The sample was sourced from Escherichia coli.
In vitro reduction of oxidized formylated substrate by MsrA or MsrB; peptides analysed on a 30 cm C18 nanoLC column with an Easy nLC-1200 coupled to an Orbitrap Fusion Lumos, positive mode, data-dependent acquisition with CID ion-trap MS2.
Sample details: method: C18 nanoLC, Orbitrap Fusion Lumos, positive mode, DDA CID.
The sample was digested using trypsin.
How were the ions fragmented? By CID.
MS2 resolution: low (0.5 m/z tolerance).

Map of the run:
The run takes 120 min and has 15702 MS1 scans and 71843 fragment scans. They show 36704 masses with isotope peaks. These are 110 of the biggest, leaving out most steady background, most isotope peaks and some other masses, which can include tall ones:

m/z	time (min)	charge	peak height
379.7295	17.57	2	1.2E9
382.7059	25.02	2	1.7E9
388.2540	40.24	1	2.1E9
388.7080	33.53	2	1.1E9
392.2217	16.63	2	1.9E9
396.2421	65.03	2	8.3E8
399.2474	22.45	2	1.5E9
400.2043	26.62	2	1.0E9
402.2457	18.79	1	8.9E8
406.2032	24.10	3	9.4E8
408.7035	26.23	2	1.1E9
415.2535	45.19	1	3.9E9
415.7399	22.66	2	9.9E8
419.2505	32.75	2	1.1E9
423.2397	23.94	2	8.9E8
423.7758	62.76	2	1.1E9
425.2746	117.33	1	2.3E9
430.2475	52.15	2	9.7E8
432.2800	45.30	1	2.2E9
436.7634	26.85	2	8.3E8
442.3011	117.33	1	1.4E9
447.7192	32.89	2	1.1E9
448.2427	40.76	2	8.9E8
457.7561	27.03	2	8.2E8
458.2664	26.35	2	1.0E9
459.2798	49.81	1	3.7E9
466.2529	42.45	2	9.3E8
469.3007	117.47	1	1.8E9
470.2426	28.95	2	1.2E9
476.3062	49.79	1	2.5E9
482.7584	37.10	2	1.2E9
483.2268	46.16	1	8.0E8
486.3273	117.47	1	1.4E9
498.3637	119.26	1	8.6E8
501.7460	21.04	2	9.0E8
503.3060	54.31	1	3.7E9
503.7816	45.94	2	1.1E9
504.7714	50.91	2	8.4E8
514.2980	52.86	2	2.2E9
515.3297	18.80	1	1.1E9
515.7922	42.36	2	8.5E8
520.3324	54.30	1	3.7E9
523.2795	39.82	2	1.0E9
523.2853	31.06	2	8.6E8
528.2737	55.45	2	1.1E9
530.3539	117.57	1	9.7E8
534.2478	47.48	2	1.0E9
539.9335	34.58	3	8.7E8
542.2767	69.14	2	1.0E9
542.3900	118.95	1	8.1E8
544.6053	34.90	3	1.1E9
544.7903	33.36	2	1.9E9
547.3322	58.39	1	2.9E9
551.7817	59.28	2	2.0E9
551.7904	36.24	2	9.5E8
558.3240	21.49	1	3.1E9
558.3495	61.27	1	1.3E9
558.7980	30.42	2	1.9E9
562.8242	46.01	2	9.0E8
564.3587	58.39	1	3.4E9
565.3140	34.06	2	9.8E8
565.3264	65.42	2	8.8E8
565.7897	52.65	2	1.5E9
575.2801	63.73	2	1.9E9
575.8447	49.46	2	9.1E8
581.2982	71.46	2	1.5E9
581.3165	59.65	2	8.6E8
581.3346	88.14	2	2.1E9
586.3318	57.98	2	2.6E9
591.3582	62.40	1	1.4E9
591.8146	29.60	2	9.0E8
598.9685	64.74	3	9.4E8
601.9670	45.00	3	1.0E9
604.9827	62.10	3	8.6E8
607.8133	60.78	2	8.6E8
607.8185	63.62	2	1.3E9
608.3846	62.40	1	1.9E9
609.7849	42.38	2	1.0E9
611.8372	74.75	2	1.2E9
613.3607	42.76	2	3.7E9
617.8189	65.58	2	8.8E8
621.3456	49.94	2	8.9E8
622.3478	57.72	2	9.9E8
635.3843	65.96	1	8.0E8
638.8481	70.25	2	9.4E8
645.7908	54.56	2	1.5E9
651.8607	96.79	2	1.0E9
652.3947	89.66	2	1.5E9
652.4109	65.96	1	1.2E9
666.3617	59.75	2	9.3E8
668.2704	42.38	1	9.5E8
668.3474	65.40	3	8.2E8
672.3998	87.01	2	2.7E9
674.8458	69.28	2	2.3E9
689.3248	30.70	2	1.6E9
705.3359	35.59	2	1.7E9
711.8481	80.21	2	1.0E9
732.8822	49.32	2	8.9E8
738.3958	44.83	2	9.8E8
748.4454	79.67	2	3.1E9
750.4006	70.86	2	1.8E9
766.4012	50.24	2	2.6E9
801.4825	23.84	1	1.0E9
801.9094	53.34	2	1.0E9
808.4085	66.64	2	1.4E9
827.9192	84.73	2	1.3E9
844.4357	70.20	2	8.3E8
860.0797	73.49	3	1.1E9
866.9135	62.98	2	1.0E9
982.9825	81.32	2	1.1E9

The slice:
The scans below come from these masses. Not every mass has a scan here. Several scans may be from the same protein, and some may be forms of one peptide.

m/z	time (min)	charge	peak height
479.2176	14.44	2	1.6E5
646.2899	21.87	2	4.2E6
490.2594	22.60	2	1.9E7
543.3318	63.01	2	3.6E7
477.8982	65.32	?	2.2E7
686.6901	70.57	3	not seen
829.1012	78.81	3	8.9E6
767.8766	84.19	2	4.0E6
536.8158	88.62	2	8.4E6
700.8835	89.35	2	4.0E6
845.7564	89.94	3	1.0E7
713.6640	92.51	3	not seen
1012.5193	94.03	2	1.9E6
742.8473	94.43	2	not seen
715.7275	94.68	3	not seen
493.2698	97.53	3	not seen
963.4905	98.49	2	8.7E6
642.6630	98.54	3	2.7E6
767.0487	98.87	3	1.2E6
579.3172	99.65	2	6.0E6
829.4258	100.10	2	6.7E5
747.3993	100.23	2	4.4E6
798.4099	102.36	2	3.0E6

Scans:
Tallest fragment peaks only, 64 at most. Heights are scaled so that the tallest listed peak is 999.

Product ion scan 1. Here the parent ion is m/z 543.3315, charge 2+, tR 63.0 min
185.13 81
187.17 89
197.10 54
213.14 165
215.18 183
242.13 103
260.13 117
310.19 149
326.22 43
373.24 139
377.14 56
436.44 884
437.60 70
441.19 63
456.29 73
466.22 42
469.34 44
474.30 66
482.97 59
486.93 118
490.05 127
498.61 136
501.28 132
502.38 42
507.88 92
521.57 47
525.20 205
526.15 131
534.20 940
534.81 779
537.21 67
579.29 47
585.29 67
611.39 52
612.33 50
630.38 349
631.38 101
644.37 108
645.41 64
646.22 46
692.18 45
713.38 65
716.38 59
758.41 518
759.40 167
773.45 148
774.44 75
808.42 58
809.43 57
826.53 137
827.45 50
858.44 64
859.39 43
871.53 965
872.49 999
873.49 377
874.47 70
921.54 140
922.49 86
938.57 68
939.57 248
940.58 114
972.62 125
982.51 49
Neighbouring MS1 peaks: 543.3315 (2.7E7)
Best hit: LTLQEQLLK [near certain, 99%]
Assignments:
187.17,a2
197.10,b2-H2O
215.18,b2
260.13,y2
310.19,b3-H2O
373.24,y3
436.44,y7²⁺
456.29,b4
486.93,y8²⁺
501.28,y4
502.38,y4 M+1
534.20,p-H2O²⁺
585.29,b5
630.38,y5
631.38,y5 M+1
713.38,b6
758.41,y6
759.40,y6 M+1
808.42,b7-H2O
826.53,b7
827.45,b7 M+1
871.53,y7
921.54,b8-H2O
939.57,b8
940.58,b8 M+1
972.62,y8

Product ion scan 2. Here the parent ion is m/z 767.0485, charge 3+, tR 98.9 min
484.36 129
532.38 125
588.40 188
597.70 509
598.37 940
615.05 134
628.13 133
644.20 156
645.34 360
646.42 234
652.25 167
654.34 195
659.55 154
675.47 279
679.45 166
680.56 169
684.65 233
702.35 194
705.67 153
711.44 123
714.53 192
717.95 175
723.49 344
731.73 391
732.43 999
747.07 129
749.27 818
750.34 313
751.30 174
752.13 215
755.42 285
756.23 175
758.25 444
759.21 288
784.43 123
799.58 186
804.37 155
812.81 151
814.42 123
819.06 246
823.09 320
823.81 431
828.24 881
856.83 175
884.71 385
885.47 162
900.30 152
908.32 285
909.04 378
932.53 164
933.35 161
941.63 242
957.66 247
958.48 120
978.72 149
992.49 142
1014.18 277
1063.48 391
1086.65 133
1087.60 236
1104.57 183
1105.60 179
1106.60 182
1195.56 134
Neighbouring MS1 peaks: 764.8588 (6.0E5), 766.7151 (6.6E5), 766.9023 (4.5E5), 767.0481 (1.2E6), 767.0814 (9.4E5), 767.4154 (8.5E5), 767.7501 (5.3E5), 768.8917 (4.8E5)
Best hit: unassigned

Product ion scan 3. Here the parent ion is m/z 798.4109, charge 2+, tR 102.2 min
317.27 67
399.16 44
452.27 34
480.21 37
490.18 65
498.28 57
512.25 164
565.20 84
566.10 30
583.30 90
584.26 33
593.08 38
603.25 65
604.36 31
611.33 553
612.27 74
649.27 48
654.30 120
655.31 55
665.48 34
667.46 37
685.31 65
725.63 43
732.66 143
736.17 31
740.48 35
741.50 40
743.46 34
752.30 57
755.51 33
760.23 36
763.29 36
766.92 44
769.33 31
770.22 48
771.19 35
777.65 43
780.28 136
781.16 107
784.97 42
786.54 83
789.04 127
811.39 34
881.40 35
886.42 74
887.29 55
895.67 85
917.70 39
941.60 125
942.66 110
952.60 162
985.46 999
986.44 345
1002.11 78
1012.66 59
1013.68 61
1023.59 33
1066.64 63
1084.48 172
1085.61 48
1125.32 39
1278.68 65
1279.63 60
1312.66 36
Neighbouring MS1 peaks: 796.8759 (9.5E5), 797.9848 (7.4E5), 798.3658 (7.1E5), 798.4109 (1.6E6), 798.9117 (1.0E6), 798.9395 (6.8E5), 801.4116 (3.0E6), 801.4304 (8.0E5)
Best hit: no reliable match

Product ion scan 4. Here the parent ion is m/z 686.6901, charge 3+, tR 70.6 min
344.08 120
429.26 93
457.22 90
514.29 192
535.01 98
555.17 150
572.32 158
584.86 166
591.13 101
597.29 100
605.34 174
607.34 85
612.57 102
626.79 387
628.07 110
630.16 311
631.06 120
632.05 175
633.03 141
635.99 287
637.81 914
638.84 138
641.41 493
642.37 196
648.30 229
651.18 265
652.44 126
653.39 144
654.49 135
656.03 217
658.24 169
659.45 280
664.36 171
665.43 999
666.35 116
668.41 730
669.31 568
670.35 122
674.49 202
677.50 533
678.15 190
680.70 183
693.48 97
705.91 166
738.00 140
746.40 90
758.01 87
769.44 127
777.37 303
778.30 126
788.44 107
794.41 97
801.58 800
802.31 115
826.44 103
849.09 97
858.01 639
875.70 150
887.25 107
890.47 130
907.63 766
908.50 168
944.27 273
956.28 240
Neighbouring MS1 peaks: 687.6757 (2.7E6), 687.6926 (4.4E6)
Best hit: FPVISEDKDHIEGILM[Oxidation]AK [near certain, 99%]
Assignments:
344.08,b3
457.22,b4
514.29,y9²⁺
584.86,b10²⁺
635.99,y11²⁺
637.81,y17³⁺
641.41,b11²⁺
648.30,y6
693.48,y12²⁺
705.91,b12²⁺
758.01,y13²⁺
777.37,y7
778.30,y7 M+1
788.44,b7
801.58,y14²⁺
858.01,y15²⁺
890.47,y8
907.63,y16²⁺
956.28,y17²⁺ or b17²⁺

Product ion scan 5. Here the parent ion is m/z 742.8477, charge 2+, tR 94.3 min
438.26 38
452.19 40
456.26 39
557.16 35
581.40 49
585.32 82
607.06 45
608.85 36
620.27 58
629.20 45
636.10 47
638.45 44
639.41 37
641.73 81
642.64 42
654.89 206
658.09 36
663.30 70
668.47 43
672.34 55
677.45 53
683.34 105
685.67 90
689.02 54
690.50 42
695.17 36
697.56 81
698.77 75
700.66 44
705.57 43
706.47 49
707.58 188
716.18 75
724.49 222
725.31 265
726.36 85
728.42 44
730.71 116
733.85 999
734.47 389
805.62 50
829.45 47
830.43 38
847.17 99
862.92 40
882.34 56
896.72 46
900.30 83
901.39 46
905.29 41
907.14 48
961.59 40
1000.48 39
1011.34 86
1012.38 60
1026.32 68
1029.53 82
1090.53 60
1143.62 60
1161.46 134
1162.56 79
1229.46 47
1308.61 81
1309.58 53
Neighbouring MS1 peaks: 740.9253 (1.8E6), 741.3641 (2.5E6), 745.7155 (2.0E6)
Best hit: ALASIEDFNEAFGT [near certain, 99%]
Assignments:
438.26,b5-H2O
456.26,b5
585.32,b6
620.27,y6-H2O
638.45,y6
733.85,p-H2O²⁺
829.45,b8-H2O
847.17,b8
882.34,y8-H2O
900.30,y8
901.39,y8 M+1
961.59,b9
1011.34,y9-H2O
1029.53,y9
1090.53,b10
1143.62,b11-H2O
1161.46,b11
1162.56,b11 M+1
1229.46,y11
1308.61,b12
1309.58,b12 M+1

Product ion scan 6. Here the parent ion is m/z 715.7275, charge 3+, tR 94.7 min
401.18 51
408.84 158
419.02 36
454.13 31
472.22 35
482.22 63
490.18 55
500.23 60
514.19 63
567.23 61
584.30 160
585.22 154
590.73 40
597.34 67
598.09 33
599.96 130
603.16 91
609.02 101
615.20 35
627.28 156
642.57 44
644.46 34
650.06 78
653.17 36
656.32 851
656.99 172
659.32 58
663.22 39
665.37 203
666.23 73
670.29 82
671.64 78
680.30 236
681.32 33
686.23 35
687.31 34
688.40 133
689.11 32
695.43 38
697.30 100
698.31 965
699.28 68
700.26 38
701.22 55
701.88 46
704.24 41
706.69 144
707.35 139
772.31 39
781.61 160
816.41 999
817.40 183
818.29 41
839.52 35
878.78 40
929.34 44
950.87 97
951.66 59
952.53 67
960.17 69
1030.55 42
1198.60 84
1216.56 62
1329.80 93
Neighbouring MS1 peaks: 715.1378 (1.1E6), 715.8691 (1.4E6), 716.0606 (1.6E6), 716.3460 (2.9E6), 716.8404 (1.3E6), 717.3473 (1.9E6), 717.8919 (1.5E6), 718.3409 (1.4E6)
Best hit: LIEDIPTGIYTIPEISSVGK [very likely, 90%]
Assignments:
408.84,y8²⁺
584.30,b5
597.34,y11²⁺
599.96,b11-H2O²⁺
609.02,b11²⁺
656.32,b12-H2O²⁺
665.37,b12²⁺
781.61,y15²⁺
816.41,y8
817.40,y8 M+1
839.52,b8
952.53,b9
960.17,y18²⁺
1030.55,y10
1198.60,b11-H2O
1216.56,b11
1329.80,b12

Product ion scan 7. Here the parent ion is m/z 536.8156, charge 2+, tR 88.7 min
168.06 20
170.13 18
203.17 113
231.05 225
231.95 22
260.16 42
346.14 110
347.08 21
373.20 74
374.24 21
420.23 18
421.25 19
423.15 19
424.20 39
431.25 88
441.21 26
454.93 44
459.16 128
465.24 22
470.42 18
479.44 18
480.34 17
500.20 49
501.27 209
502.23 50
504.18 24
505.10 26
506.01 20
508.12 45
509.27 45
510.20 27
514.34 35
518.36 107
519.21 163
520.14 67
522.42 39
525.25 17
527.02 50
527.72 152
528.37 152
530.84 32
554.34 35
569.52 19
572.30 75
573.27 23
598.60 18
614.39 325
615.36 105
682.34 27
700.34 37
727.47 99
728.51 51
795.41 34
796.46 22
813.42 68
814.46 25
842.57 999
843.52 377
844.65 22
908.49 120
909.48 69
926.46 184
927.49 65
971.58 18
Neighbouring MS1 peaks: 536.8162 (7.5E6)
Best hit: TEDILQLLK [near certain, 99%]
Assignments:
203.17,a2
231.05,b2
260.16,y2
346.14,b3
373.20,y3
374.24,y3 M+1
431.25,a4
441.21,b4-H2O
459.16,b4
501.27,y4
502.23,y4 M+1
527.72,p-H2O²⁺
554.34,b5-H2O
572.30,b5
573.27,b5 M+1
614.39,y5
615.36,y5 M+1
682.34,b6-H2O
700.34,b6
727.47,y6
728.51,y6 M+1
795.41,b7-H2O
813.42,b7
814.46,b7 M+1
842.57,y7
843.52,y7 M+1
908.49,b8-H2O
926.46,b8
927.49,b8 M+1

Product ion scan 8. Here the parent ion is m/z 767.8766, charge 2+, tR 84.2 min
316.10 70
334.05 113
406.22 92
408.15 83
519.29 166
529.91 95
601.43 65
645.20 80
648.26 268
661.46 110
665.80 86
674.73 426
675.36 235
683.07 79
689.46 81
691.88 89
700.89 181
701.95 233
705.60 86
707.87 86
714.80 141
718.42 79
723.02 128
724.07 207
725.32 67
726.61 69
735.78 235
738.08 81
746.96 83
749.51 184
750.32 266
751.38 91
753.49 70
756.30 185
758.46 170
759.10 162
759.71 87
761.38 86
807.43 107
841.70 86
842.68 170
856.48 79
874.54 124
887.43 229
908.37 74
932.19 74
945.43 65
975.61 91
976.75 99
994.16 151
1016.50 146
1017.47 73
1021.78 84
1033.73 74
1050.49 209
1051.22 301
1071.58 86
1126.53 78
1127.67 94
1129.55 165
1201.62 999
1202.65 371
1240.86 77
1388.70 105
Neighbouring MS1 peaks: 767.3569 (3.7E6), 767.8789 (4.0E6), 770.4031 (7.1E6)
Best hit: GEM[Oxidation]PETLLEIMQK [near certain, 99%]
Assignments:
316.10,b3-H2O
334.05,b3
406.22,y3
519.29,y4
601.43,y10²⁺
648.26,y5
674.73,y11²⁺
756.30,b7-H2O
759.10,p-H2O²⁺
761.38,y6
856.48,y7-H2O
874.54,y7
887.43,b8
975.61,y8
1016.50,b9
1017.47,b9 M+1
1129.55,b10
1201.62,y10
1202.65,y10 M+1
1388.70,b12

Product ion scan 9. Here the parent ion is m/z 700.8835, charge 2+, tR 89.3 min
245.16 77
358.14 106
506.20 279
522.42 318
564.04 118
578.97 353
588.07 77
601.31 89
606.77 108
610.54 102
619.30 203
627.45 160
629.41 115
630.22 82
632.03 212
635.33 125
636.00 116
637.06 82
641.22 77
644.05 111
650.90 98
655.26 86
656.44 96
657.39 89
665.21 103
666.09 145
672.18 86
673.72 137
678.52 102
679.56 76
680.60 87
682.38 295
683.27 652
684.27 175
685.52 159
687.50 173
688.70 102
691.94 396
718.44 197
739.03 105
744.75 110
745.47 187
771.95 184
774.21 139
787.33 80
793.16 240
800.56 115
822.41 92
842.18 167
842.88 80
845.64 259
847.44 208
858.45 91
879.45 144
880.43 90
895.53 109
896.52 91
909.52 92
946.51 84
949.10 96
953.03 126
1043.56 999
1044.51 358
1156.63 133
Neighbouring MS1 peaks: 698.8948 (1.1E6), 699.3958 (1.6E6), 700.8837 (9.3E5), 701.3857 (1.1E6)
Best hit: FPLPVEVIPM[Dioxidation]AR [very likely, 85%]
Assignments:
245.16,b2
358.14,b3
506.20,y4
522.42,y9²⁺
578.97,y10²⁺
601.31,y5-H2O
619.30,y5
627.45,y11²⁺
683.27,b6
684.27,b6 M+1
691.94,p-H2O²⁺
718.44,y6
847.44,y7
895.53,b8
946.51,y8
1043.56,y9
1044.51,y9 M+1
1156.63,y10

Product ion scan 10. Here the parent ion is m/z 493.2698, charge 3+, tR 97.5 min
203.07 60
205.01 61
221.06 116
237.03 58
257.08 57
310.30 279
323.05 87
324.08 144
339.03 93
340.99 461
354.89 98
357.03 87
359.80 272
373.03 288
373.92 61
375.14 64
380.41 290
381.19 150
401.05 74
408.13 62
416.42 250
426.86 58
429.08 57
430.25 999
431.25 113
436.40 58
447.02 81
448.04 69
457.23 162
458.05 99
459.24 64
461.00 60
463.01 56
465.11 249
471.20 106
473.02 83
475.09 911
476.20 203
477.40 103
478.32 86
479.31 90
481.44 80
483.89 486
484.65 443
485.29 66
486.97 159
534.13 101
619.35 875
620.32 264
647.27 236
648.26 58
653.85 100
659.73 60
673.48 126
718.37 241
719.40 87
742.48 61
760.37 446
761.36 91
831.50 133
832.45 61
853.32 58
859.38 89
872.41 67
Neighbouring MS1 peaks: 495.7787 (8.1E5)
Best hit: M[Oxidation]SADLLIVPFIDK [very likely, 90%]
Assignments:
310.30,y5²⁺
324.08,b6²⁺
359.80,y6²⁺
375.14,y3
416.42,y7²⁺
430.25,b8²⁺
473.02,y8²⁺
534.13,b5
619.35,y5
620.32,y5 M+1
647.27,b6
648.26,b6 M+1
718.37,y6
719.40,y6 M+1
760.37,b7
761.36,b7 M+1
831.50,y7
832.45,y7 M+1
859.38,b8

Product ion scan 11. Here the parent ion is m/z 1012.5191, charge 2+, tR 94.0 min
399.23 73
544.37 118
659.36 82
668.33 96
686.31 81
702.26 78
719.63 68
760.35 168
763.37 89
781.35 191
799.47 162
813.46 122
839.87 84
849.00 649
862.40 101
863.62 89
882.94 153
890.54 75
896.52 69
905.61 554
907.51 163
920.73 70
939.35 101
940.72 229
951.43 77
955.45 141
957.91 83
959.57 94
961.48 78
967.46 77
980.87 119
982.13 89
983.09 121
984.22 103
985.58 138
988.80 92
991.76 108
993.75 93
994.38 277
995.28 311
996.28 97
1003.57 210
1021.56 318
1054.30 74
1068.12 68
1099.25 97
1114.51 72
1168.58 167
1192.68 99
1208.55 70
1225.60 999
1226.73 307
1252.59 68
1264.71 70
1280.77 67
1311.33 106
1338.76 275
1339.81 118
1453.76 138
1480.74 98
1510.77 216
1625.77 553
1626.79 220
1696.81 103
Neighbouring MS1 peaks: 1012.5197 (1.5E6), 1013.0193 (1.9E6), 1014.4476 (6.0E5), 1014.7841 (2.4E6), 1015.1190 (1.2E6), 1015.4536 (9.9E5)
Best hit: ITIAN[Deamidated]GDIGFNFTDGNLIK [near certain, 99%]
Assignments:
399.23,b4
544.37,y5
659.36,y6
668.33,b7-H2O
686.31,b7
760.35,y7
781.35,b8-H2O
799.47,b8
813.46,y15²⁺
849.00,y16²⁺
890.54,y8-NH3
896.52,y17-H2O²⁺
905.61,y17²⁺
907.51,y8
985.58,b10-H2O
1021.56,y9
1168.58,y10
1208.55,y11-NH3
1225.60,y11
1226.73,y11 M+1
1264.71,b12
1338.76,y12
1339.81,y12 M+1
1453.76,y13
1480.74,b14
1510.77,y14
1625.77,y15
1626.79,y15 M+1
1696.81,y16

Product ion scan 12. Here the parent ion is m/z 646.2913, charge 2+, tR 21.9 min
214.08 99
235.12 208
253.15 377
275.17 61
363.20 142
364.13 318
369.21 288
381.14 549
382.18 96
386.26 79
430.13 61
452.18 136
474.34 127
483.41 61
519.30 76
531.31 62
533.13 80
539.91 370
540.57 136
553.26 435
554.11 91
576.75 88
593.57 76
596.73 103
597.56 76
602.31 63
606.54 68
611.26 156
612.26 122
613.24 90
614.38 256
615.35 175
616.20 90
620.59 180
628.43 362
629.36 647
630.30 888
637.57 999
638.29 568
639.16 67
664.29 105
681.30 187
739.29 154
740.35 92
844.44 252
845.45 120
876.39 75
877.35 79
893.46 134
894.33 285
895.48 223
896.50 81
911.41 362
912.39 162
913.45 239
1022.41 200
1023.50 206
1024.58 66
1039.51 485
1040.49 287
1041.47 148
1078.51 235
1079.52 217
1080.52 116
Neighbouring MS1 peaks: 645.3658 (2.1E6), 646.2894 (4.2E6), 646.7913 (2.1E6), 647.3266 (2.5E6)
Best hit: VNSM[Oxidation]YQTAQPH [near certain, 99%]
Assignments:
214.08,b2
235.12,y2-H2O
253.15,y2
363.20,y3-H2O
381.14,y3
382.18,y3 M+1
430.13,b4-H2O
452.18,y4
539.91,y9²⁺
553.26,y5
554.11,y5 M+1
596.73,y10²⁺
611.26,b5
637.57,p-H2O²⁺
664.29,y6-NH3
681.30,y6
739.29,b6
740.35,b6 M+1
844.44,y7
845.45,y7 M+1
893.46,b8-H2O
894.33,b8-NH3
911.41,b8
912.39,b8 M+1
1022.41,b9-NH3
1039.51,b9
1040.49,b9 M+1
1078.51,y9

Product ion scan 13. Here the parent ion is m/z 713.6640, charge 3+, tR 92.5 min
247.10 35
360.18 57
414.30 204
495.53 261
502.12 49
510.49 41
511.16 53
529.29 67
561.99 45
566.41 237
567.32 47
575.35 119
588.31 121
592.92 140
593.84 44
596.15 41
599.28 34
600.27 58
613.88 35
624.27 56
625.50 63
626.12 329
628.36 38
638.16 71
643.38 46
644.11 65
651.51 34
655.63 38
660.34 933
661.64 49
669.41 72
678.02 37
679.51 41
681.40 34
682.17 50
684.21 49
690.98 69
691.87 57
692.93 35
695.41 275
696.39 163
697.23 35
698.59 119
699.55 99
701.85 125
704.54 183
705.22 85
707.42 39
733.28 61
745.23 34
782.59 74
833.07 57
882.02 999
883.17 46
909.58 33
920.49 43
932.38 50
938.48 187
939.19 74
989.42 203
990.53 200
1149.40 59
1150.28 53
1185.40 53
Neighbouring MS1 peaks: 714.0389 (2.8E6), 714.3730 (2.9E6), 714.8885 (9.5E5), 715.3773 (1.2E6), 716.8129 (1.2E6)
Best hit: unknown

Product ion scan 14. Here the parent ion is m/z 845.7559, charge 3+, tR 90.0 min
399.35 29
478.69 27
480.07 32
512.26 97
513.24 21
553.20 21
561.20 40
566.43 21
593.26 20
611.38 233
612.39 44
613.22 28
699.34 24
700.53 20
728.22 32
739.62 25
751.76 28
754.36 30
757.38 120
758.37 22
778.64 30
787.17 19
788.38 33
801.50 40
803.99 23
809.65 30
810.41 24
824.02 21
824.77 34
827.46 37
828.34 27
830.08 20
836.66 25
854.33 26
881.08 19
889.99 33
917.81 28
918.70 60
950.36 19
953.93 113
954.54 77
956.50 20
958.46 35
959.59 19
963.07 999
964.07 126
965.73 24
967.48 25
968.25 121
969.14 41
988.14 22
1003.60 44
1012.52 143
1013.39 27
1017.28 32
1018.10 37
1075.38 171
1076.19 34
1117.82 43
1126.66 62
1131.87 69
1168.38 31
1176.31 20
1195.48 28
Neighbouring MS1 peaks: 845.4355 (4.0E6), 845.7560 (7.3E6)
Best hit: ALVDIVPQGNYFLM[Oxidation]GGSPVDNNAK [very likely, 90%]
Assignments:
399.35,b4
512.26,b5
513.24,b5 M+1
561.20,y5
611.38,b6
612.39,b6 M+1
757.38,y7
758.37,y7 M+1
953.93,y18-H2O²⁺
958.46,y10
959.59,y10 M+1
963.07,y18²⁺
1012.52,y19²⁺
1126.66,y21²⁺

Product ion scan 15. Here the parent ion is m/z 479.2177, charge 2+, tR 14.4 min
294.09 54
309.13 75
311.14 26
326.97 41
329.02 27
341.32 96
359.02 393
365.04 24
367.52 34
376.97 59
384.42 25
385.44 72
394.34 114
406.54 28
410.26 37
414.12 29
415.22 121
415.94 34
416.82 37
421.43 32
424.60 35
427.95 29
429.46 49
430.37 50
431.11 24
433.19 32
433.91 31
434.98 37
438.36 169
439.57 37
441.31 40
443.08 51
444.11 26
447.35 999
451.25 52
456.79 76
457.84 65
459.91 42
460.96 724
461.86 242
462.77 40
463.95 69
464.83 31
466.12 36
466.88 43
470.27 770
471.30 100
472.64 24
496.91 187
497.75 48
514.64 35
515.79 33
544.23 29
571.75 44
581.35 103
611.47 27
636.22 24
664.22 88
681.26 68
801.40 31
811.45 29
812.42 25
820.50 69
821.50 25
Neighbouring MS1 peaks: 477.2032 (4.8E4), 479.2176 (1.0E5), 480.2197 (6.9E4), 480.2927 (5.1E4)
Best hit: M[Oxidation]EHLHM[Oxidation]K [very likely, 90%]
Assignments:
294.09,y2
341.32,y5²⁺
431.11,y3
470.27,p-H2O²⁺
544.23,y4
664.22,b5
681.26,y5

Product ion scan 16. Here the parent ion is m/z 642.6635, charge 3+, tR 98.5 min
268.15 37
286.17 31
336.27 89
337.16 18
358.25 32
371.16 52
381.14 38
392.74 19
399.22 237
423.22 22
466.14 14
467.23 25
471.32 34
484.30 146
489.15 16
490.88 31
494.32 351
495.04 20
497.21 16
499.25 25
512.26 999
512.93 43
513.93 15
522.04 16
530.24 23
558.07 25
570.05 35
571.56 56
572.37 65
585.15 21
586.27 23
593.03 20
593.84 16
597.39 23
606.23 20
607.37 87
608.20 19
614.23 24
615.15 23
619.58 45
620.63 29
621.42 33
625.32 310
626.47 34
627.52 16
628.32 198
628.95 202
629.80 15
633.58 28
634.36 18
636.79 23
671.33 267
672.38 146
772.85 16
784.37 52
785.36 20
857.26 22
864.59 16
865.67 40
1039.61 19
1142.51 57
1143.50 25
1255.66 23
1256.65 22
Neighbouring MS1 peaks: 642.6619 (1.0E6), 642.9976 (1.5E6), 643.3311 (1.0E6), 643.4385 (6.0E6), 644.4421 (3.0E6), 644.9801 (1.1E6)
Best hit: VVGDQWVDGWLPENALK [very likely, 90%]
Assignments:
336.27,y6²⁺
371.16,b4
499.25,b5
621.42,y11²⁺
628.32,b11²⁺
671.33,y6
672.38,y6 M+1
1255.66,b11
1256.65,b11 M+1

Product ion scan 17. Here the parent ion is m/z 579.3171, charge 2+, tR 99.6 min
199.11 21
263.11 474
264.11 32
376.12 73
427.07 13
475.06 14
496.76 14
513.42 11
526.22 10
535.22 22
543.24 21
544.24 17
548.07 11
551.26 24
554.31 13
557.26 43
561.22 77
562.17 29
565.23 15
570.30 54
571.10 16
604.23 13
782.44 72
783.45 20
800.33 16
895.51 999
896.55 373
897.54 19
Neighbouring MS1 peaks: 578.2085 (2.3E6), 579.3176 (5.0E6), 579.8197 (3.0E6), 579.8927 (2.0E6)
Compared with scan 9, the neutral mass is about 243.13 Da lighter. Shared peaks include scan 9's b8. Shifted by that mass: that scan's y4 to 263.11 (y2 here), y5 to 376.12 (y3 here).
Best hit: FPLPVEVIPM[Oxidation] [near certain, 99%]
Assignments:
263.11,y2
376.12,y3
554.31,b5
570.30,p-H2O²⁺
782.44,b7
783.45,b7 M+1
895.51,b8
896.55,b8 M+1

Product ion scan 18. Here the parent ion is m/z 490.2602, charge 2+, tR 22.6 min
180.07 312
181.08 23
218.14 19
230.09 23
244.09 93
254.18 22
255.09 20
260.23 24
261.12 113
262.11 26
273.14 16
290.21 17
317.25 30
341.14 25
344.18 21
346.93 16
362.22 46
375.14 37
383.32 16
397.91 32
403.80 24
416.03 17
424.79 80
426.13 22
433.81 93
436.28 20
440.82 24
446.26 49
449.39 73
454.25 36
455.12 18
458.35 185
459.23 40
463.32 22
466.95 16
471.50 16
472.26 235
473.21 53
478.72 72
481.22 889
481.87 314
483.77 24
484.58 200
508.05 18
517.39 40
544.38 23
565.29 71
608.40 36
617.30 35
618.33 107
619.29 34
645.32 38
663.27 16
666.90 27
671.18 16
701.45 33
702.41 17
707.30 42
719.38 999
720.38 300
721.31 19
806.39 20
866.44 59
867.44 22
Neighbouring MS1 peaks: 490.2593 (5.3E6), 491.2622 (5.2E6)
Best hit: IM[Oxidation]TTAEVAK [near certain, 99%]
Assignments:
218.14,y2
244.09,b2-NH3
261.12,b2
317.25,y3
344.18,b3-H2O
362.22,b3
433.81,y8²⁺
446.26,y4
463.32,b4
481.22,p-H2O²⁺
517.39,y5
618.33,y6
619.29,y6 M+1
645.32,b6-H2O
663.27,b6
701.45,y7-H2O
719.38,y7
720.38,y7 M+1
866.44,y8
867.44,y8 M+1

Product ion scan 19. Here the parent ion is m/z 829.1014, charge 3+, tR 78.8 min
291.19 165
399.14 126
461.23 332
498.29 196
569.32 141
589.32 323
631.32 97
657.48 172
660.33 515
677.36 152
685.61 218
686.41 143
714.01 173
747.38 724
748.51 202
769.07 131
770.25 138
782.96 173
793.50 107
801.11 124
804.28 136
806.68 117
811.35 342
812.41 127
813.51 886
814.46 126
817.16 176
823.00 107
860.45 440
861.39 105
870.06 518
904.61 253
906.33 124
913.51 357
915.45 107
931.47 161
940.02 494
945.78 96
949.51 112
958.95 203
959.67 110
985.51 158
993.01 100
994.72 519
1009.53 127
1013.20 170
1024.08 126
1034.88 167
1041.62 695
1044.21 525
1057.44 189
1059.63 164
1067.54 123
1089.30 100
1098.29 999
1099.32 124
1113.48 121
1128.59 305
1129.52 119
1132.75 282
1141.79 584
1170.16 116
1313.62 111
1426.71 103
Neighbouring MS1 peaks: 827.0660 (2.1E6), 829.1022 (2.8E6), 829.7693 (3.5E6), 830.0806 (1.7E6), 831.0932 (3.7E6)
Best hit: IDAVVASNDATAGGAIQALSAQGLSGK [near certain, 99%]
Assignments:
291.19,y3
399.14,b4
461.23,y5
498.29,b5
569.32,b6
589.32,y6
657.48,b15²⁺
660.33,y7
714.01,b16²⁺
747.38,y8
748.51,y8 M+1
769.07,b17-H2O²⁺
770.25,b8
801.11,y18²⁺
813.51,b18²⁺
860.45,y9
861.39,y9 M+1
870.06,b19²⁺
904.61,b20-H2O²⁺
913.51,b20²⁺
915.45,y20²⁺
931.47,y10
940.02,b21-H2O²⁺
958.95,y21²⁺
985.51,y22-H2O²⁺
994.72,y22²⁺
1013.20,b22²⁺
1041.62,b23²⁺
1044.21,y23²⁺
1057.44,b11
1059.63,y11
1098.29,b24²⁺
1128.59,b12
1129.52,b12 M+1
1132.75,b25-H2O²⁺
1141.79,b25²⁺
1170.16,b26²⁺
1313.62,b15
1426.71,b16

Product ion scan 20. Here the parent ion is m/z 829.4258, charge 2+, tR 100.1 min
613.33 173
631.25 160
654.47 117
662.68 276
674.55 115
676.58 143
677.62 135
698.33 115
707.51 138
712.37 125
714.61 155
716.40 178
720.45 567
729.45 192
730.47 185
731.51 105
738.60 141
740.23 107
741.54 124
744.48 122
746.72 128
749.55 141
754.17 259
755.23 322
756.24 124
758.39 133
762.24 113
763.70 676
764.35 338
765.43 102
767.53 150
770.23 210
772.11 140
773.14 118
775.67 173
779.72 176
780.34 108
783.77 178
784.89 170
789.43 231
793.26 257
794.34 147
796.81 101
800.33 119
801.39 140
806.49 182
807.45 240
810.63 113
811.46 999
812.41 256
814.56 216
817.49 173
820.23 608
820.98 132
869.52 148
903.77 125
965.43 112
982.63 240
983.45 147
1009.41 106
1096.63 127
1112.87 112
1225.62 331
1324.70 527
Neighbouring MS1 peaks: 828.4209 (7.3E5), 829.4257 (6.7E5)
Best hit: SLGIHVFDLNEVDSL [near certain, 99%]
Assignments:
720.45,b13²⁺ or y13-H2O²⁺
729.45,y13²⁺
764.35,b14²⁺
789.43,y7
820.23,p-H2O²⁺
869.52,b8
982.63,b9
983.45,b9 M+1
1096.63,b10
1225.62,b11
1324.70,b12

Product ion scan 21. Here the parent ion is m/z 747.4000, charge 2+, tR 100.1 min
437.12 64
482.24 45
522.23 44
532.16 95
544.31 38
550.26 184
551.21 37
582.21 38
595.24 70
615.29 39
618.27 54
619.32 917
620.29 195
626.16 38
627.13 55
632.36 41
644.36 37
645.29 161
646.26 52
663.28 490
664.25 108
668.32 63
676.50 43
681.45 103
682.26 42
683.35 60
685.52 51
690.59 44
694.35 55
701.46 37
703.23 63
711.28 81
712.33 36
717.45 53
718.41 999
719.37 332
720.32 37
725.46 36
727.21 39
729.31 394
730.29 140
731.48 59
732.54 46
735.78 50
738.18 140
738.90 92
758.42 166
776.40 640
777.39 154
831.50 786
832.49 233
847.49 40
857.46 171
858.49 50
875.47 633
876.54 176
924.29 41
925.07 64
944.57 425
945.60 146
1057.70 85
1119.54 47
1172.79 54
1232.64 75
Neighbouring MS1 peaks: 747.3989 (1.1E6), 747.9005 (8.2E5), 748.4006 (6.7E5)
Relative to scan 10, the neutral mass is about 16.00 Da heavier. The peaks in common include scan 10's y5, y6 and y7. Shifted by that mass: scan 10's b5 to 550.26, b6 to 663.28, b7 to 776.40, b8 to 875.47.
Best hit: M[Dioxidation]SADLLIVPFIDK [very likely, 85%]
Assignments:
437.12,b4
532.16,b5-H2O
550.26,b5
551.21,b5 M+1
619.32,y5
620.29,y5 M+1
645.29,b6-H2O
646.26,b6-H2O M+1
663.28,b6
664.25,b6 M+1
701.46,y6-NH3
718.41,y6
719.37,y6 M+1
738.18,p-H2O²⁺
758.42,b7-H2O
776.40,b7
777.39,b7 M+1
831.50,y7
832.49,y7 M+1
847.49,a8
857.46,b8-H2O
858.49,b8-H2O M+1
875.47,b8
876.54,b8 M+1
944.57,y8
945.60,y8 M+1
1057.70,y9
1119.54,b10
1172.79,y10
1232.64,b11

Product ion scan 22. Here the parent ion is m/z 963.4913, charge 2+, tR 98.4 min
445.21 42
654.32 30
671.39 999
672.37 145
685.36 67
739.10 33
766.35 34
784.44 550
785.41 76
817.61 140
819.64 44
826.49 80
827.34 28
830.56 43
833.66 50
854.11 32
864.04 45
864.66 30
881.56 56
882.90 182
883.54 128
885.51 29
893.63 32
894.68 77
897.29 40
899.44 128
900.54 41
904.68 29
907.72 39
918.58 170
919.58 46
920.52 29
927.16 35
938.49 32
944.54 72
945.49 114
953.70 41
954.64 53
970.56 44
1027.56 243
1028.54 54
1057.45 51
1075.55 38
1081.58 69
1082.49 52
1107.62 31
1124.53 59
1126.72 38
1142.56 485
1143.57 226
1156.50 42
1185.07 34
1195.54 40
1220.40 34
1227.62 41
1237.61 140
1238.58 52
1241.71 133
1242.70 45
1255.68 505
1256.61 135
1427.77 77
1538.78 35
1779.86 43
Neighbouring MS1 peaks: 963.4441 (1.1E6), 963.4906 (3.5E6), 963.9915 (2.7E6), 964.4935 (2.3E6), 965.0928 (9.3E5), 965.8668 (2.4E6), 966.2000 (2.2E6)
Best hit: VVGDQWVDGWLPENALK [near certain, 99%]
Assignments:
445.21,y4
654.32,y6-NH3
671.39,y6
672.37,y6 M+1
685.36,b6
784.44,y7 or b7
881.56,b8-H2O
899.44,b8
900.54,b8 M+1
938.49,b9-H2O
954.64,p-H2O²⁺
970.56,y8
1027.56,y9
1028.54,y9 M+1
1142.56,y10
1143.57,y10 M+1
1227.62,a11
1237.61,b11-H2O
1241.71,y11
1242.70,y11 M+1
1255.68,b11
1256.61,b11 M+1
1427.77,y12
1538.78,y13-NH3
1779.86,b16

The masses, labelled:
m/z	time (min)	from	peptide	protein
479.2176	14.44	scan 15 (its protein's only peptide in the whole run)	M[Oxidation]EHLHM[Oxidation]K	aceA (rests on one peptide)
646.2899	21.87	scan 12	VNSM[Oxidation]YQTAQPH	sthA
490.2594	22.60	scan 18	IM[Oxidation]TTAEVAK	ribC
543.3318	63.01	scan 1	LTLQEQLLK	yaiL
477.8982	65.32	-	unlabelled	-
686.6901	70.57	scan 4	FPVISEDKDHIEGILM[Oxidation]AK	corC
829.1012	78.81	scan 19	IDAVVASNDATAGGAIQALSAQGLSGK	xylF
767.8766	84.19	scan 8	GEM[Oxidation]PETLLEIMQK	uspD
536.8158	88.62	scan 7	TEDILQLLK	uspD
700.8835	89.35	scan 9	FPLPVEVIPM[Dioxidation]AR	rpiA
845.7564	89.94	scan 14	ALVDIVPQGNYFLM[Oxidation]GGSPVDNNAK	xylF
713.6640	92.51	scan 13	unlabelled	-
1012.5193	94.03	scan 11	ITIAN[Deamidated]GDIGFNFTDGNLIK	yaiL
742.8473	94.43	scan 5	ALASIEDFNEAFGT	corC
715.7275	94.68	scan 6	LIEDIPTGIYTIPEISSVGK	sthA
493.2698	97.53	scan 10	M[Oxidation]SADLLIVPFIDK	uspD
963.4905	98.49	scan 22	VVGDQWVDGWLPENALK	xylF
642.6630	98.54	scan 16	VVGDQWVDGWLPENALK	xylF
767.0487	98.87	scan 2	unlabelled	-
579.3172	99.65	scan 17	FPLPVEVIPM[Oxidation]	rpiA
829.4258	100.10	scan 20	SLGIHVFDLNEVDSL	rpiA
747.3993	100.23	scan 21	M[Dioxidation]SADLLIVPFIDK	uspD
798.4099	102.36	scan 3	unlabelled	-

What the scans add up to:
- Scans 1 and 11: 2 peptides of Uncharacterized protein YaiL (yaiL, P51024). These scans cover residues 4-12 and 82-100 of its 179 residues.
- Scans 4 and 5: 2 peptides of Magnesium and cobalt efflux protein CorC (corC, P0AE80). These scans cover residues 103-120 and 216-229 of its 292 residues.
- Scans 6 and 12: 2 peptides of Soluble pyridine nucleotide transhydrogenase (sthA, P27306). These scans cover residues 295-305 and 342-361 of its 466 residues.
- Scans 7, 8, 10 and 21: 3 peptides of Universal stress protein D (uspD, P0AAB8). These scans cover residues 55-63, 89-101 and 130-142 of its 142 residues.
- Scans 9, 17 and 20: 3 peptides of Ribose-5-phosphate isomerase A (rpiA, P0A7Z2). These scans cover residues 62-76 and 129-140 of its 219 residues.
- Scans 14, 16, 19 and 22: 3 peptides of D-xylose-binding periplasmic protein (xylF, P37387). These scans cover residues 139-162, 183-199 and 212-238 of its 330 residues.